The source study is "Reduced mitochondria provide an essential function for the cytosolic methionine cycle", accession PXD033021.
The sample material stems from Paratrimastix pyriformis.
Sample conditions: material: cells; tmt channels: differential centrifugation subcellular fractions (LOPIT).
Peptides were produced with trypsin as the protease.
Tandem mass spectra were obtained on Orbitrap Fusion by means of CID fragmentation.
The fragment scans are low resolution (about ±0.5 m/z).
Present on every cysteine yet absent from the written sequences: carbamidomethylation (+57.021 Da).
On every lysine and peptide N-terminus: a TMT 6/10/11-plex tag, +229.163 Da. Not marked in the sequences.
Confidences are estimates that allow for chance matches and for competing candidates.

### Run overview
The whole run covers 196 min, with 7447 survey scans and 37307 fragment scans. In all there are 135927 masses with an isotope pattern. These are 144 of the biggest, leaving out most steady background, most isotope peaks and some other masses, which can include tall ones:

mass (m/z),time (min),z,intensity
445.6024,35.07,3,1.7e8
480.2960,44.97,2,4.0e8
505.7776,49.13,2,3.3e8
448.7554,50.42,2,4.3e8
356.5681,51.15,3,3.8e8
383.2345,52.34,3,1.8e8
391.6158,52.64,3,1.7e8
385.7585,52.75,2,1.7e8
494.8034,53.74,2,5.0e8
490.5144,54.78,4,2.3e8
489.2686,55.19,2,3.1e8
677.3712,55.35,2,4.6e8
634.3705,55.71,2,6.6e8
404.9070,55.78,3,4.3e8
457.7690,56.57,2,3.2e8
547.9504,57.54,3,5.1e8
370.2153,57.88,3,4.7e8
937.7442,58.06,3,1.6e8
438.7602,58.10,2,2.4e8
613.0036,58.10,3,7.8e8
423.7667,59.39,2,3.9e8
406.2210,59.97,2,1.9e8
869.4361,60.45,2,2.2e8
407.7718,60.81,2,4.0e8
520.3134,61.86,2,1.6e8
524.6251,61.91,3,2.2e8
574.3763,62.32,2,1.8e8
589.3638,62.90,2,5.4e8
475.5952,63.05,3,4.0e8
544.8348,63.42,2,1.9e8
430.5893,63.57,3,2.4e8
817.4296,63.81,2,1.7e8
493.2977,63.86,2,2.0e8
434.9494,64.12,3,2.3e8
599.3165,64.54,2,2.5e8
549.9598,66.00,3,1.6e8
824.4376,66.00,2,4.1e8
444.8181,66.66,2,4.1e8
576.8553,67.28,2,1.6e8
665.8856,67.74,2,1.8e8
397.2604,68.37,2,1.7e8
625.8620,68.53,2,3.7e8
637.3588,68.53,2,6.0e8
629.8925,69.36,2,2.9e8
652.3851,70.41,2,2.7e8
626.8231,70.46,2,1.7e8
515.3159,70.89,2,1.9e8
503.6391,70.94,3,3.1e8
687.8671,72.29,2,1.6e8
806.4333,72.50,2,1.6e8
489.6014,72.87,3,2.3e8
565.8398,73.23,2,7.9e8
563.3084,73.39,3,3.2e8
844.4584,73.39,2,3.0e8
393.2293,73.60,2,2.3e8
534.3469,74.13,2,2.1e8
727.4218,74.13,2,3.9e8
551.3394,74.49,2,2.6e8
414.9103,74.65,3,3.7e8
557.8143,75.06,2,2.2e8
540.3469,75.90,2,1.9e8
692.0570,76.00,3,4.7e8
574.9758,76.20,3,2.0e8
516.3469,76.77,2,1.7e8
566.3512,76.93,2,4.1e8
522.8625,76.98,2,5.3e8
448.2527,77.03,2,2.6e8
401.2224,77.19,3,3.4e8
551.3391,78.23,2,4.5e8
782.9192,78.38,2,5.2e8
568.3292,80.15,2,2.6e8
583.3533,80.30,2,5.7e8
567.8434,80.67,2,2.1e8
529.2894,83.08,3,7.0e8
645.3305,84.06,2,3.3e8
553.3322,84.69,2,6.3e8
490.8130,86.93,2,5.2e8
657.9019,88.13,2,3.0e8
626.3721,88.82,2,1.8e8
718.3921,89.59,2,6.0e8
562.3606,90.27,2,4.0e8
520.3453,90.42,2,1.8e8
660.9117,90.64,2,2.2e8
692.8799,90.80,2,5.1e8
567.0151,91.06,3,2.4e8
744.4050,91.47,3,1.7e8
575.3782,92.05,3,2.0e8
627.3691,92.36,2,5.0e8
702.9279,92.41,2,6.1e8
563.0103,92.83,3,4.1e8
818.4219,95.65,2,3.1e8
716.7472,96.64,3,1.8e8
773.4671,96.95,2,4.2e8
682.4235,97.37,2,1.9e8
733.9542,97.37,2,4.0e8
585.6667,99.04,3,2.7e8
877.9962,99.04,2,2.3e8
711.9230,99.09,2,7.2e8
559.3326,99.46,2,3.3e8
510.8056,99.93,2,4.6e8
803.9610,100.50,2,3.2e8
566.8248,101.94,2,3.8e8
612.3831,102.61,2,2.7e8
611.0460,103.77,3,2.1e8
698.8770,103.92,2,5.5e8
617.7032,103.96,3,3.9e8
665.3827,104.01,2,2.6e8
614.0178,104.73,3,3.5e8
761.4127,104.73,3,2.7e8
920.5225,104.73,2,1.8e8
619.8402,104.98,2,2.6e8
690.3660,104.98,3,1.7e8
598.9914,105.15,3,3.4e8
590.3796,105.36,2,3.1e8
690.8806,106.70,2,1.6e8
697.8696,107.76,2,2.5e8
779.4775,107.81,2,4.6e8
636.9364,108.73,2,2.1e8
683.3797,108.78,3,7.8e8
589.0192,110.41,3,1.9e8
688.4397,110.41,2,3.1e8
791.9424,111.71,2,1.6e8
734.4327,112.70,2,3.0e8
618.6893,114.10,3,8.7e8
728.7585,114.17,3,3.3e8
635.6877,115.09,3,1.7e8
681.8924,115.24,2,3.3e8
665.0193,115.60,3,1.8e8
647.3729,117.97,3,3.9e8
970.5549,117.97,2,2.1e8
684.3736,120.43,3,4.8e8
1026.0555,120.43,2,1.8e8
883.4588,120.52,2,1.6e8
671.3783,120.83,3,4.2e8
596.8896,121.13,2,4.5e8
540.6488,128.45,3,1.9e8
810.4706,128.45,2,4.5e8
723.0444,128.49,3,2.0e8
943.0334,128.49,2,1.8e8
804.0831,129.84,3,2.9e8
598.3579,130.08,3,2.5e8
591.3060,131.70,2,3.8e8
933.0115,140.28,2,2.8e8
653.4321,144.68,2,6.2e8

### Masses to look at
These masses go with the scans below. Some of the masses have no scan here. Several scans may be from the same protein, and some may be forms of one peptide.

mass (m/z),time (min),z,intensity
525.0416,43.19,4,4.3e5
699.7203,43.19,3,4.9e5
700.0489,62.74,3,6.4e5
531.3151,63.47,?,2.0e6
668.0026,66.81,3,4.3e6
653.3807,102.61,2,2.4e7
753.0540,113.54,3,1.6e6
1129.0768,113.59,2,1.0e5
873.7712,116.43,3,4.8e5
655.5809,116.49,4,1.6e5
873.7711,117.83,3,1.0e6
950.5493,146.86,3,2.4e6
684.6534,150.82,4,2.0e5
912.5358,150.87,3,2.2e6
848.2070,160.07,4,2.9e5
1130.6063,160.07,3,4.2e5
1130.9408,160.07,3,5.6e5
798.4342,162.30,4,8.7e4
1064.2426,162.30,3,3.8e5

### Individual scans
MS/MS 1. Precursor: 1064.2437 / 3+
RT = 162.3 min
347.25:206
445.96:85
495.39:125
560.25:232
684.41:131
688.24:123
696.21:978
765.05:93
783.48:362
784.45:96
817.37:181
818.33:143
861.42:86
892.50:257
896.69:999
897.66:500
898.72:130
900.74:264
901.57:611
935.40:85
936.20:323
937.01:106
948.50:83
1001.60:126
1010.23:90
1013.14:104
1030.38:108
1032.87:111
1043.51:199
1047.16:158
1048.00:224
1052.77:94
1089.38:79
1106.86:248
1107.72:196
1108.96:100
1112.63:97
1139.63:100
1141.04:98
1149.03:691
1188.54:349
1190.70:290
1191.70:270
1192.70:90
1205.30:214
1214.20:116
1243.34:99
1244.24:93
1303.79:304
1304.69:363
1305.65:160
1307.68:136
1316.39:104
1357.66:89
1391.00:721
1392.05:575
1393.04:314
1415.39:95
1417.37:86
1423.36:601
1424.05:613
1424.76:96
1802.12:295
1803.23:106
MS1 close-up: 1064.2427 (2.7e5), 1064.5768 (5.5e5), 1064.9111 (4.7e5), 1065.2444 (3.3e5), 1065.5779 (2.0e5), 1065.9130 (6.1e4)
Proposed peptide: LAVGNVLPIGNLPEGTIICNVEQNVGDR
Confidence in the match: firm
Protein: 60S ribosomal protein L8-3 (PAPYR_2809, A0ABQ8UP62)
Annotated peaks: {"y3": 347.25, "y5": 560.25, "y7": 817.37, "y10": 1190.70, "y11": 1303.79, "y27^2": 1424.76, "b5": 684.41, "b6": 783.48, "b7": 896.69, "b9": 1106.86, "b12": 1391.00, "b12^2": 696.21, "b18^2": 1001.60, "b23^2": 1316.39, "b3-18": 495.39, "b22-18^2": 1243.34, "b6 M+1": 784.45, "b7 M+1": 897.66, "b9 M+1": 1107.72, "y10 M+1": 1191.70, "b12 M+1": 1392.05}

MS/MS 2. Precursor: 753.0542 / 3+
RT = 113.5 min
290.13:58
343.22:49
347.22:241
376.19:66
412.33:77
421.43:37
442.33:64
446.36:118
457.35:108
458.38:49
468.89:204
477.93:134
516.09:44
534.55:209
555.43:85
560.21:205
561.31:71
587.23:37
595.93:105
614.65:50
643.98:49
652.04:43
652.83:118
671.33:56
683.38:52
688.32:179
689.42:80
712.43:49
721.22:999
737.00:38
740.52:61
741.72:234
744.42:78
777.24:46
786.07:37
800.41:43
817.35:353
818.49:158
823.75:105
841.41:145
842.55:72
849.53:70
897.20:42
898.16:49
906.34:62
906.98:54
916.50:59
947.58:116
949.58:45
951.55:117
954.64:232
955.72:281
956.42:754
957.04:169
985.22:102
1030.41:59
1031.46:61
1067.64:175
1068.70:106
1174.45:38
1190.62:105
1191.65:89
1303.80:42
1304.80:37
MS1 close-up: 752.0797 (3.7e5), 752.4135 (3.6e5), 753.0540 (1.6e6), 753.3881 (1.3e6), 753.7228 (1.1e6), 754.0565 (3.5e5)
Relative to scan 1, this peptide measures about 933.57 Da lighter. Shared peaks include scan 1's y3, y5, y7, y10 and y11. Moved by the same mass, divided by the ion's charge: scan 1's b12 to 457.35 (b2 here), b18^2 to 534.55 (b8^2 here), b23^2 to 849.53 (b13^2 here).
Proposed peptide: NLPEGTIICNVEQNVGDR
Confidence in the match: firm
Protein: 60S ribosomal protein L8-3 (PAPYR_2809, A0ABQ8UP62)
Annotated peaks: {"y2": 290.13, "y3": 347.22, "y4": 446.36, "y5": 560.21, "y6": 688.32, "y7": 817.35, "y8": 916.50, "y9": 1030.41, "y9^2": 516.09, "y10": 1190.62, "y10^2": 595.93, "y11": 1303.80, "b2": 457.35, "b4": 683.38, "b5": 740.52, "b6": 841.41, "b7": 954.64, "b7^2": 477.93, "b8": 1067.64, "b8^2": 534.55, "b9^2": 614.65, "b11^2": 721.22, "b13^2": 849.53, "b15^2": 956.42, "y7-17": 800.41, "y5 M+1": 561.31, "y6 M+1": 689.42, "y7 M+1": 818.49, "b6 M+1": 842.55, "b8 M+1": 1068.70, "y10 M+1": 1191.65, "y11 M+1": 1304.80}

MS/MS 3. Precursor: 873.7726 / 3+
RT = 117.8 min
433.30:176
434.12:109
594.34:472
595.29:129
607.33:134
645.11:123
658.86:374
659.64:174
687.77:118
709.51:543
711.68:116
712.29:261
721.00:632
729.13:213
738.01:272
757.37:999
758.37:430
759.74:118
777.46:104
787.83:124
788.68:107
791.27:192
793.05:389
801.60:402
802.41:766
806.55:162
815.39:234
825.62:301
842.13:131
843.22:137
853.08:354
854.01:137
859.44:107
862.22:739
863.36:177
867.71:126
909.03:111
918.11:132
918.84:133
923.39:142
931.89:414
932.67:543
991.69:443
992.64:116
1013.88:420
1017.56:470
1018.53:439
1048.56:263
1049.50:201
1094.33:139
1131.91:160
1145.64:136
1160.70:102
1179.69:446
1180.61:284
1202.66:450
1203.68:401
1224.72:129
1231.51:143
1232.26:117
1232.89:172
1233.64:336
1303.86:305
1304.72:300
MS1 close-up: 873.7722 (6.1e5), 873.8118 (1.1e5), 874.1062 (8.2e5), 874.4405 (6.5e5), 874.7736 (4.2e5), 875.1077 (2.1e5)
Proposed peptide: unknown

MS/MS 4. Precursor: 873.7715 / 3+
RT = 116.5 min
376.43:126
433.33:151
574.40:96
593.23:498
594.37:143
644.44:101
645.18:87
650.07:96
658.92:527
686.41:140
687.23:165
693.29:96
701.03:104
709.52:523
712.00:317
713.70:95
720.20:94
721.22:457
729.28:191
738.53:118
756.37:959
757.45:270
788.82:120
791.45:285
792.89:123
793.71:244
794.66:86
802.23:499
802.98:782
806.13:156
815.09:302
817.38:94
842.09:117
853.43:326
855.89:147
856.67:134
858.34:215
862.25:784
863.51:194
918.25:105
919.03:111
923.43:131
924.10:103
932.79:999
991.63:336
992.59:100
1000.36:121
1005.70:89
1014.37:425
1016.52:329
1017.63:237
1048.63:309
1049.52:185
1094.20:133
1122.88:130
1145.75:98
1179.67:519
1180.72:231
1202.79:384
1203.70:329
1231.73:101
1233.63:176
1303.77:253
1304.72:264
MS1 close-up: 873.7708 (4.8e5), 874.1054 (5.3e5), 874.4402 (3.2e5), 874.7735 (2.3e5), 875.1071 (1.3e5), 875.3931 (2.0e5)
Proposed peptide: ETFLAAEGMHTGQ[Deamidated]FIYCGK
Confidence in the match: good
Protein: 60S ribosomal protein L8-3 (PAPYR_2809, A0ABQ8UP62)
Annotated peaks: {"y1": 376.43, "y2": 433.33, "y3": 593.23, "y4": 756.37, "y6": 1016.52, "y7": 1145.75, "y8": 1202.79, "y9": 1303.77, "y10^2": 721.22, "y12^2": 815.09, "b5": 791.45, "b7": 991.63, "b8": 1048.63, "b9": 1179.67, "b10^2": 658.92, "b11^2": 709.52, "b13^2": 802.23, "b15^2": 932.79, "b16^2": 1014.37, "b17^2": 1094.20, "b10-18^2": 650.07, "y3 M+1": 594.37, "y4 M+1": 757.45, "b7 M+1": 992.59, "y6 M+1": 1017.63, "b8 M+1": 1049.52, "b9 M+1": 1180.72, "y8 M+1": 1203.70}

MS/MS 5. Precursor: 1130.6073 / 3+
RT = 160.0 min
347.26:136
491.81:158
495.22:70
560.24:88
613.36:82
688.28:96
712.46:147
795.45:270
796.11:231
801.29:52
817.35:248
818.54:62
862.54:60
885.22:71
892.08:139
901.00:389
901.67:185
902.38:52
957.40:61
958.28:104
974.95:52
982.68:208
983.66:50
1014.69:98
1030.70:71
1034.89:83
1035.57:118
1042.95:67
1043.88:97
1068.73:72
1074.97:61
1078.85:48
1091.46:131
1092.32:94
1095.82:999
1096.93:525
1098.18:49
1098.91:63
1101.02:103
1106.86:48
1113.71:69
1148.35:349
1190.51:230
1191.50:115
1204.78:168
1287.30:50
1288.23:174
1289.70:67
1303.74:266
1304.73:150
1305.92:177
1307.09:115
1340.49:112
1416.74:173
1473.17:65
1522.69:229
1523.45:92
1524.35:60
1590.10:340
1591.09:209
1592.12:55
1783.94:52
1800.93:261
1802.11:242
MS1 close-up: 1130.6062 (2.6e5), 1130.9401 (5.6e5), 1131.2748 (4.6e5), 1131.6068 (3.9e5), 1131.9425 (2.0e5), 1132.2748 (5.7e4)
Against scan 1, the neutral mass is about 199.09 Da heavier. Shared peaks include scan 1's y3, y5, y7, y10 and y11. Shifted by that mass, divided by the ion's charge: scan 1's b6 to 982.68 (b8 here), b7 to 1095.82 (b9 here), b9 to 1305.92 (b11 here), b12 to 1590.10 (b14 here), b18^2 to 1101.02 (b20^2 here).
Proposed peptide: AQLAVGNVLPIGNLPEGTIICNVEQNVGDR
Confidence in the match: firm
Protein: 60S ribosomal protein L8-3 (PAPYR_2809, A0ABQ8UP62)
Annotated peaks: {"y3": 347.26, "y5": 560.24, "y6": 688.28, "y7": 817.35, "y9": 1030.70, "y10": 1190.51, "y11": 1303.74, "y12": 1416.74, "y16": 1800.93, "y16^2": 901.00, "y17^2": 957.40, "y18^2": 1014.69, "y19^2": 1042.95, "y21^2": 1148.35, "y22^2": 1204.78, "b4": 613.36, "b5": 712.46, "b8": 982.68, "b9": 1095.82, "b11": 1305.92, "b14": 1590.10, "b20^2": 1101.02, "b23^2": 1287.30, "b27^2": 1522.69, "y16-17": 1783.94, "y16-18^2": 892.08, "b9-17": 1078.85, "y7 M+1": 818.54, "b8 M+1": 983.66, "b9 M+1": 1096.93, "y10 M+1": 1191.50, "y11 M+1": 1304.73, "b11 M+1": 1307.09, "b14 M+1": 1591.09, "y16 M+1": 1802.11}

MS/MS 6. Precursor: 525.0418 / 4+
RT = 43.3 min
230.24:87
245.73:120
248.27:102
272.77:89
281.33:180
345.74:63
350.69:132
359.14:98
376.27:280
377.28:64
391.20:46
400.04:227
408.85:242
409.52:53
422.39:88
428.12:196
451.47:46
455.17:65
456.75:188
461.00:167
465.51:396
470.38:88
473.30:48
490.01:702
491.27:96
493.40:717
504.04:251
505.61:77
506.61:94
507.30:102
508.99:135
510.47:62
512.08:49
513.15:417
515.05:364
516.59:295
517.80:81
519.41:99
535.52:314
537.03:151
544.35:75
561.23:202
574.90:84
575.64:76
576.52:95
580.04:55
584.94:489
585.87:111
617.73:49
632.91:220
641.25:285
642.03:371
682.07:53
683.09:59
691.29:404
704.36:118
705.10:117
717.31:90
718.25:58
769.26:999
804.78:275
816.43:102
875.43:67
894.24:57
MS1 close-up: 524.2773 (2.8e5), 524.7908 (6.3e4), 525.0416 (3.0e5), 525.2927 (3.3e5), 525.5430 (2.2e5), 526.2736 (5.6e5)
Proposed peptide: ASGNSAVIVGHNAEANK
Confidence in the match: firm
Protein: 60S ribosomal protein L8-3 (PAPYR_2809, A0ABQ8UP62)
Annotated peaks: {"y1": 376.27, "y2": 490.01, "y2^2": 245.73, "y3": 561.23, "y3^2": 281.33, "y4^2": 345.74, "y6": 875.43, "y8^2": 535.52, "y9^2": 584.94, "y10^2": 641.25, "y11^2": 691.29, "y11^3": 461.00, "b6": 717.31, "b7": 816.43, "b8^2": 465.51, "b9^2": 515.05, "b13^2": 704.36, "b14^2": 769.26, "b15^2": 804.78, "y1-17 or b6^2": 359.14, "y1 M+1": 377.28}

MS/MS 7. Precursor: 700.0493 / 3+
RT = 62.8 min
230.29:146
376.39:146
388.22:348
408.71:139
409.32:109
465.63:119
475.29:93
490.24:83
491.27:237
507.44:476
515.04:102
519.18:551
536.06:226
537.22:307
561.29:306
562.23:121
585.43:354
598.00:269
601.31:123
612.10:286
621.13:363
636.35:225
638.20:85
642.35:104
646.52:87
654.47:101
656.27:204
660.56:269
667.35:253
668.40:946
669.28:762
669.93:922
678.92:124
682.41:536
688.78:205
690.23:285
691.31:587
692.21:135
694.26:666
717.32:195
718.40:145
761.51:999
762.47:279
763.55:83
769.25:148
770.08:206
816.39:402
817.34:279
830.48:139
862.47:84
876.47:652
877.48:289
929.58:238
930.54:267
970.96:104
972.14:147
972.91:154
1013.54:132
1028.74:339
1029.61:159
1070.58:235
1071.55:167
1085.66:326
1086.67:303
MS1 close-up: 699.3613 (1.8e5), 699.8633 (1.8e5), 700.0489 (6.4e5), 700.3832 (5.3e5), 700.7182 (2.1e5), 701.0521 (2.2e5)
Against scan 6, the neutral mass is about 0.99 Da heavier. Shared peaks include scan 6's b8^2, b9^2, b14^2, y1, y2, y3, y9^2 and y11^2.
Proposed peptide: ASGNSAVIVGHN[Deamidated]AEANK
Confidence in the match: good
Protein: 60S ribosomal protein L8-3 (PAPYR_2809, A0ABQ8UP62)
Annotated peaks: {"y1": 376.39, "y2": 490.24, "y3": 561.29, "y4": 690.23, "y5": 761.51, "y6": 876.47, "y7": 1013.54, "y7^2": 507.44, "y8": 1070.58, "y8^2": 536.06, "y9^2": 585.43, "y10^2": 642.35, "y11^2": 691.31, "b2": 388.22, "b5": 646.52, "b6": 717.32, "b7": 816.39, "b8": 929.58, "b8^2": 465.63, "b9": 1028.74, "b9^2": 515.04, "b10": 1085.66, "b11^2": 612.10, "b14^2": 769.25, "b12-18^2": 660.56, "p-18^3": 694.26, "y3 M+1": 562.23, "y5 M+1": 762.47, "y6 M+1": 877.48, "b9 M+1": 1029.61, "y8 M+1": 1071.55}

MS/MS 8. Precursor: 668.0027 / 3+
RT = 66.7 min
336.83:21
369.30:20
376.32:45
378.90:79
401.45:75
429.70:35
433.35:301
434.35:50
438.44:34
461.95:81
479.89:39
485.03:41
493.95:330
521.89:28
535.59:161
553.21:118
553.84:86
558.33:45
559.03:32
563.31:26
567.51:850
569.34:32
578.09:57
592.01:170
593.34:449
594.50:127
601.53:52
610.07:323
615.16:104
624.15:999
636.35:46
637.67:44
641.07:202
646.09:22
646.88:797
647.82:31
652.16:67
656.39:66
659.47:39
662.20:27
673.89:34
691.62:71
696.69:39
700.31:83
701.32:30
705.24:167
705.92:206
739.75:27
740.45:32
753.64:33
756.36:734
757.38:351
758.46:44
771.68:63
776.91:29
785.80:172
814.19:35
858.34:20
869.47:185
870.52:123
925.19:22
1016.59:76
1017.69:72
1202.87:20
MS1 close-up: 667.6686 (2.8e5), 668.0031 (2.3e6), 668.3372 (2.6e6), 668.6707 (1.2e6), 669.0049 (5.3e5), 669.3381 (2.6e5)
Against scan 4, this peptide measures about 617.31 Da lighter. Recurring here: scan 4's y1, y2, y3, y4 and y6. Shifted by that mass, divided by the ion's charge: scan 4's b13^2 to 493.95 (b7^2 here), b15^2 to 624.15 (b9^2 here), b16^2 to 705.24 (b10^2 here), b17^2 to 785.80 (b11^2 here).
Proposed peptide: EGM[Oxidation]HTGQFIYCGK
Confidence in the match: firm
Protein: 60S ribosomal protein L8-3 (PAPYR_2809, A0ABQ8UP62)
Annotated peaks: {"y1": 376.32, "y2": 433.35, "y3": 593.34, "y4": 756.36, "y5": 869.47, "y6": 1016.59, "y8^2": 601.53, "b3": 563.31, "b4": 700.31, "b6": 858.34, "b6^2": 429.70, "b7^2": 493.95, "b8^2": 567.51, "b9^2": 624.15, "b10^2": 705.24, "b11^2": 785.80, "b9-18^2 or b9-17^2": 615.16, "y2 M+1": 434.35, "y3 M+1": 594.50, "b4 M+1": 701.32, "y4 M+1": 757.38, "y5 M+1": 870.52}

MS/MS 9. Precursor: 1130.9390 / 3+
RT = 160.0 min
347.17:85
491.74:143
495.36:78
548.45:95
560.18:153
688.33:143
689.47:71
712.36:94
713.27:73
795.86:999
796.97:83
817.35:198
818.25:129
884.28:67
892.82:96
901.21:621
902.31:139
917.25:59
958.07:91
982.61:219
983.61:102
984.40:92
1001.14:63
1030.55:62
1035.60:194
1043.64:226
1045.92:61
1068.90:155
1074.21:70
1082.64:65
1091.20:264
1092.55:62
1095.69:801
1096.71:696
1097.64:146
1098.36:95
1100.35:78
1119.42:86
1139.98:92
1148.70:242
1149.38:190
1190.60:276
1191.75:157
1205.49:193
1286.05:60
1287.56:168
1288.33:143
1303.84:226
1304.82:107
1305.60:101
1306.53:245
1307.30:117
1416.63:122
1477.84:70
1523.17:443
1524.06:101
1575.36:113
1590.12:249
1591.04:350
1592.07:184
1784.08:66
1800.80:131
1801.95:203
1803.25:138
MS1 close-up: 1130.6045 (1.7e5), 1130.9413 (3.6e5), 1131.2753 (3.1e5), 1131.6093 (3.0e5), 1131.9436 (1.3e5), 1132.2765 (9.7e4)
Against scan 5, this peptide measures about 1.00 Da heavier. Shared peaks include that scan's y6, y7, y9, y10, y11, y16, y16^2 and y21^2.
Proposed peptide: AQLAVGNVLPIGN[Deamidated]LPEGTIICNVEQNVGDR
Confidence in the match: good
Protein: 60S ribosomal protein L8-3 (PAPYR_2809, A0ABQ8UP62)
Annotated peaks: {"y3": 347.17, "y5": 560.18, "y6": 688.33, "y7": 817.35, "y9": 1030.55, "y10": 1190.60, "y11": 1303.84, "y16": 1800.80, "y16^2": 901.21, "y19^2": 1043.64, "y20^2": 1100.35, "y21^2": 1148.70, "y22^2": 1205.49, "b5": 712.36, "b8": 982.61, "b9": 1095.69, "b9^2": 548.45, "b13": 1477.84, "b14": 1591.04, "b14^2": 795.86, "b27^2": 1523.17, "y20-18^2": 1091.20, "y6 M+1": 689.47, "y7 M+1": 818.25, "b8 M+1": 983.61, "b9 M+1": 1096.71, "y10 M+1": 1191.75, "y11 M+1": 1304.82, "b14 M+1": 1592.07}

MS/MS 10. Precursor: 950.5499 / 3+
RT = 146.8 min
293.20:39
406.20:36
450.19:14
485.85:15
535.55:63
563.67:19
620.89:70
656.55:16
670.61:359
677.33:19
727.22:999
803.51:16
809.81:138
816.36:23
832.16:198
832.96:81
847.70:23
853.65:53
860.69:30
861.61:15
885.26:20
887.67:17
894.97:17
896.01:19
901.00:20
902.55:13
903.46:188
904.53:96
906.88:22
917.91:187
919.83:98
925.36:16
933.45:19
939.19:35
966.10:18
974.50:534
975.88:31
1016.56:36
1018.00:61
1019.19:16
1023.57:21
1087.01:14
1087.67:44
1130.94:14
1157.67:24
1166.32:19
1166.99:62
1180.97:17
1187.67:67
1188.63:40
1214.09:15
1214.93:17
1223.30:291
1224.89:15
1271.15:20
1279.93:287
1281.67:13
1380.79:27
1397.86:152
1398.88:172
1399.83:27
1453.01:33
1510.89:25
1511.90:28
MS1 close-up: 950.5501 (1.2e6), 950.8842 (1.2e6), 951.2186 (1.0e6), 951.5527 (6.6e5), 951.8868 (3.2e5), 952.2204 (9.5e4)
Proposed peptide: KAQLAVGNVLPIGNLPEGTIICN
Confidence in the match: firm
Protein: 60S ribosomal protein L8-3 (PAPYR_2809, A0ABQ8UP62)
Annotated peaks: {"y2": 293.20, "y3": 406.20, "y8": 903.46, "y9": 1016.56, "y11": 1187.67, "y13": 1397.86, "y14": 1510.89, "b6^2": 535.55, "b8^2": 620.89, "b9^2": 670.61, "b10": 1453.01, "b10^2": 727.22, "b12^2": 832.16, "b13^2": 860.69, "b14^2": 917.91, "b15^2": 974.50, "y13-17": 1380.79, "y16-18^2": 853.65, "y20-18^2": 1023.57, "y8 M+1": 904.53, "y11 M+1": 1188.63, "y14 M+1": 1511.90}

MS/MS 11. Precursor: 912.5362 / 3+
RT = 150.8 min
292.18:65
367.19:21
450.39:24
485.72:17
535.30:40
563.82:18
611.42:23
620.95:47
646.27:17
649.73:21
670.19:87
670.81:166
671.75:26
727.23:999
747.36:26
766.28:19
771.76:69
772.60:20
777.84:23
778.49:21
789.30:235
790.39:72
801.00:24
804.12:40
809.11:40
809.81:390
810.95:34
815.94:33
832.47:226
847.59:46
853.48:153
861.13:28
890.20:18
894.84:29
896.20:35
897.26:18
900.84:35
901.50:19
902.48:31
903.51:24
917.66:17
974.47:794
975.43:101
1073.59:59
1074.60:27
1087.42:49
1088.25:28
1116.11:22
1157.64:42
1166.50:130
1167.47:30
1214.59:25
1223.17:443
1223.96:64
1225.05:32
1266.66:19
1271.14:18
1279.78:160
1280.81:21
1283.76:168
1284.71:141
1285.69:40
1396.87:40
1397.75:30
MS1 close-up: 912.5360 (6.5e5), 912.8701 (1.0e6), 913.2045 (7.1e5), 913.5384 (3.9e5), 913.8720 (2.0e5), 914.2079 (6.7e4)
Relative to scan 10, the neutral mass is about 114.04 Da lighter. Recurring here: that scan's b8^2, b9^2, b10^2, b12^2 and b15^2. Shifted by that mass: that scan's y3 to 292.18 (y2 here), y8 to 789.30 (y7 here), y9 to 902.48 (y8 here), y11 to 1073.59 (y10 here), y13 to 1283.76 (y12 here).
Proposed peptide: KAQLAVGNVLPIGNLPEGTIIC
Confidence in the match: firm
Protein: 60S ribosomal protein L8-3 (PAPYR_2809, A0ABQ8UP62)
Annotated peaks: {"y2": 292.18, "y7": 789.30, "y8": 902.48, "y10": 1073.59, "y12": 1283.76, "y13": 1396.87, "b4^2": 450.39, "b8^2": 620.95, "b9^2": 670.81, "b10^2": 727.23, "b12^2": 832.47, "b15^2": 974.47, "b17^2": 1087.42, "b19^2": 1166.50, "b20^2": 1223.17, "y7 M+1": 790.39, "y10 M+1": 1074.60, "y12 M+1": 1284.71, "y13 M+1": 1397.75}

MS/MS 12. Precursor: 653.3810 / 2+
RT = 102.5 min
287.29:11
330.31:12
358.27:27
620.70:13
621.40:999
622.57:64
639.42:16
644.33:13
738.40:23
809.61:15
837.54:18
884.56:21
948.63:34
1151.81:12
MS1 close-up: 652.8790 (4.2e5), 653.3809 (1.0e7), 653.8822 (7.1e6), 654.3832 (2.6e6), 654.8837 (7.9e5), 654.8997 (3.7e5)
Proposed peptide: GAPLAVVM[Oxidation]FR
Confidence in the match: firm
Protein: 60S ribosomal protein L8-3 (PAPYR_2809, A0ABQ8UP62)
Annotated peaks: {"y8": 948.63, "b1": 287.29, "b2": 358.27, "b5": 639.42, "b7": 837.54, "b5-18": 621.40, "a2": 330.31, "b5-18 M+1": 622.57}

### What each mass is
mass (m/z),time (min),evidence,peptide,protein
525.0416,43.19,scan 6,ASGNSAVIVGHNAEANK,60S ribosomal protein L8-3 (A0ABQ8UP62)
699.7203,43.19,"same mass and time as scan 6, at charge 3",ASGNSAVIVGHNAEANK,60S ribosomal protein L8-3 (A0ABQ8UP62)
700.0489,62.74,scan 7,ASGNSAVIVGHN[Deamidated]AEANK,60S ribosomal protein L8-3 (A0ABQ8UP62)
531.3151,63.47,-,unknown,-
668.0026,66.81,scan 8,EGM[Oxidation]HTGQFIYCGK,60S ribosomal protein L8-3 (A0ABQ8UP62)
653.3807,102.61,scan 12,GAPLAVVM[Oxidation]FR,60S ribosomal protein L8-3 (A0ABQ8UP62)
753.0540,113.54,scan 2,NLPEGTIICNVEQNVGDR,60S ribosomal protein L8-3 (A0ABQ8UP62)
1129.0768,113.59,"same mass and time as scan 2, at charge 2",NLPEGTIICNVEQNVGDR,60S ribosomal protein L8-3 (A0ABQ8UP62)
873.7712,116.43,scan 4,ETFLAAEGMHTGQ[Deamidated]FIYCGK,60S ribosomal protein L8-3 (A0ABQ8UP62)
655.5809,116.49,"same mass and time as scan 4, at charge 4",ETFLAAEGMHTGQ[Deamidated]FIYCGK,60S ribosomal protein L8-3 (A0ABQ8UP62)
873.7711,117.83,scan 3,unknown,-
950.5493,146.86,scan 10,KAQLAVGNVLPIGNLPEGTIICN,60S ribosomal protein L8-3 (A0ABQ8UP62)
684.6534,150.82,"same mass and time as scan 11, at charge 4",KAQLAVGNVLPIGNLPEGTIIC,60S ribosomal protein L8-3 (A0ABQ8UP62)
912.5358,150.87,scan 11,KAQLAVGNVLPIGNLPEGTIIC,60S ribosomal protein L8-3 (A0ABQ8UP62)
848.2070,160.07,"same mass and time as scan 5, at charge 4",AQLAVGNVLPIGNLPEGTIICNVEQNVGDR,60S ribosomal protein L8-3 (A0ABQ8UP62)
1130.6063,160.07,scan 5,AQLAVGNVLPIGNLPEGTIICNVEQNVGDR,60S ribosomal protein L8-3 (A0ABQ8UP62)
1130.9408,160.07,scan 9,AQLAVGNVLPIGN[Deamidated]LPEGTIICNVEQNVGDR,60S ribosomal protein L8-3 (A0ABQ8UP62)
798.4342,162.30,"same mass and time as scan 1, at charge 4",LAVGNVLPIGNLPEGTIICNVEQNVGDR,60S ribosomal protein L8-3 (A0ABQ8UP62)
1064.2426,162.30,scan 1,LAVGNVLPIGNLPEGTIICNVEQNVGDR,60S ribosomal protein L8-3 (A0ABQ8UP62)

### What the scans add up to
- Scans 1, 2, 4, 5, 6, 7, 8, 9, 10, 11 and 12: 9 peptides of 60S ribosomal protein L8-3 (PAPYR_2809, A0ABQ8UP62). These scans cover residues 548-557, 567-616 and 622-638 of its 748 residues.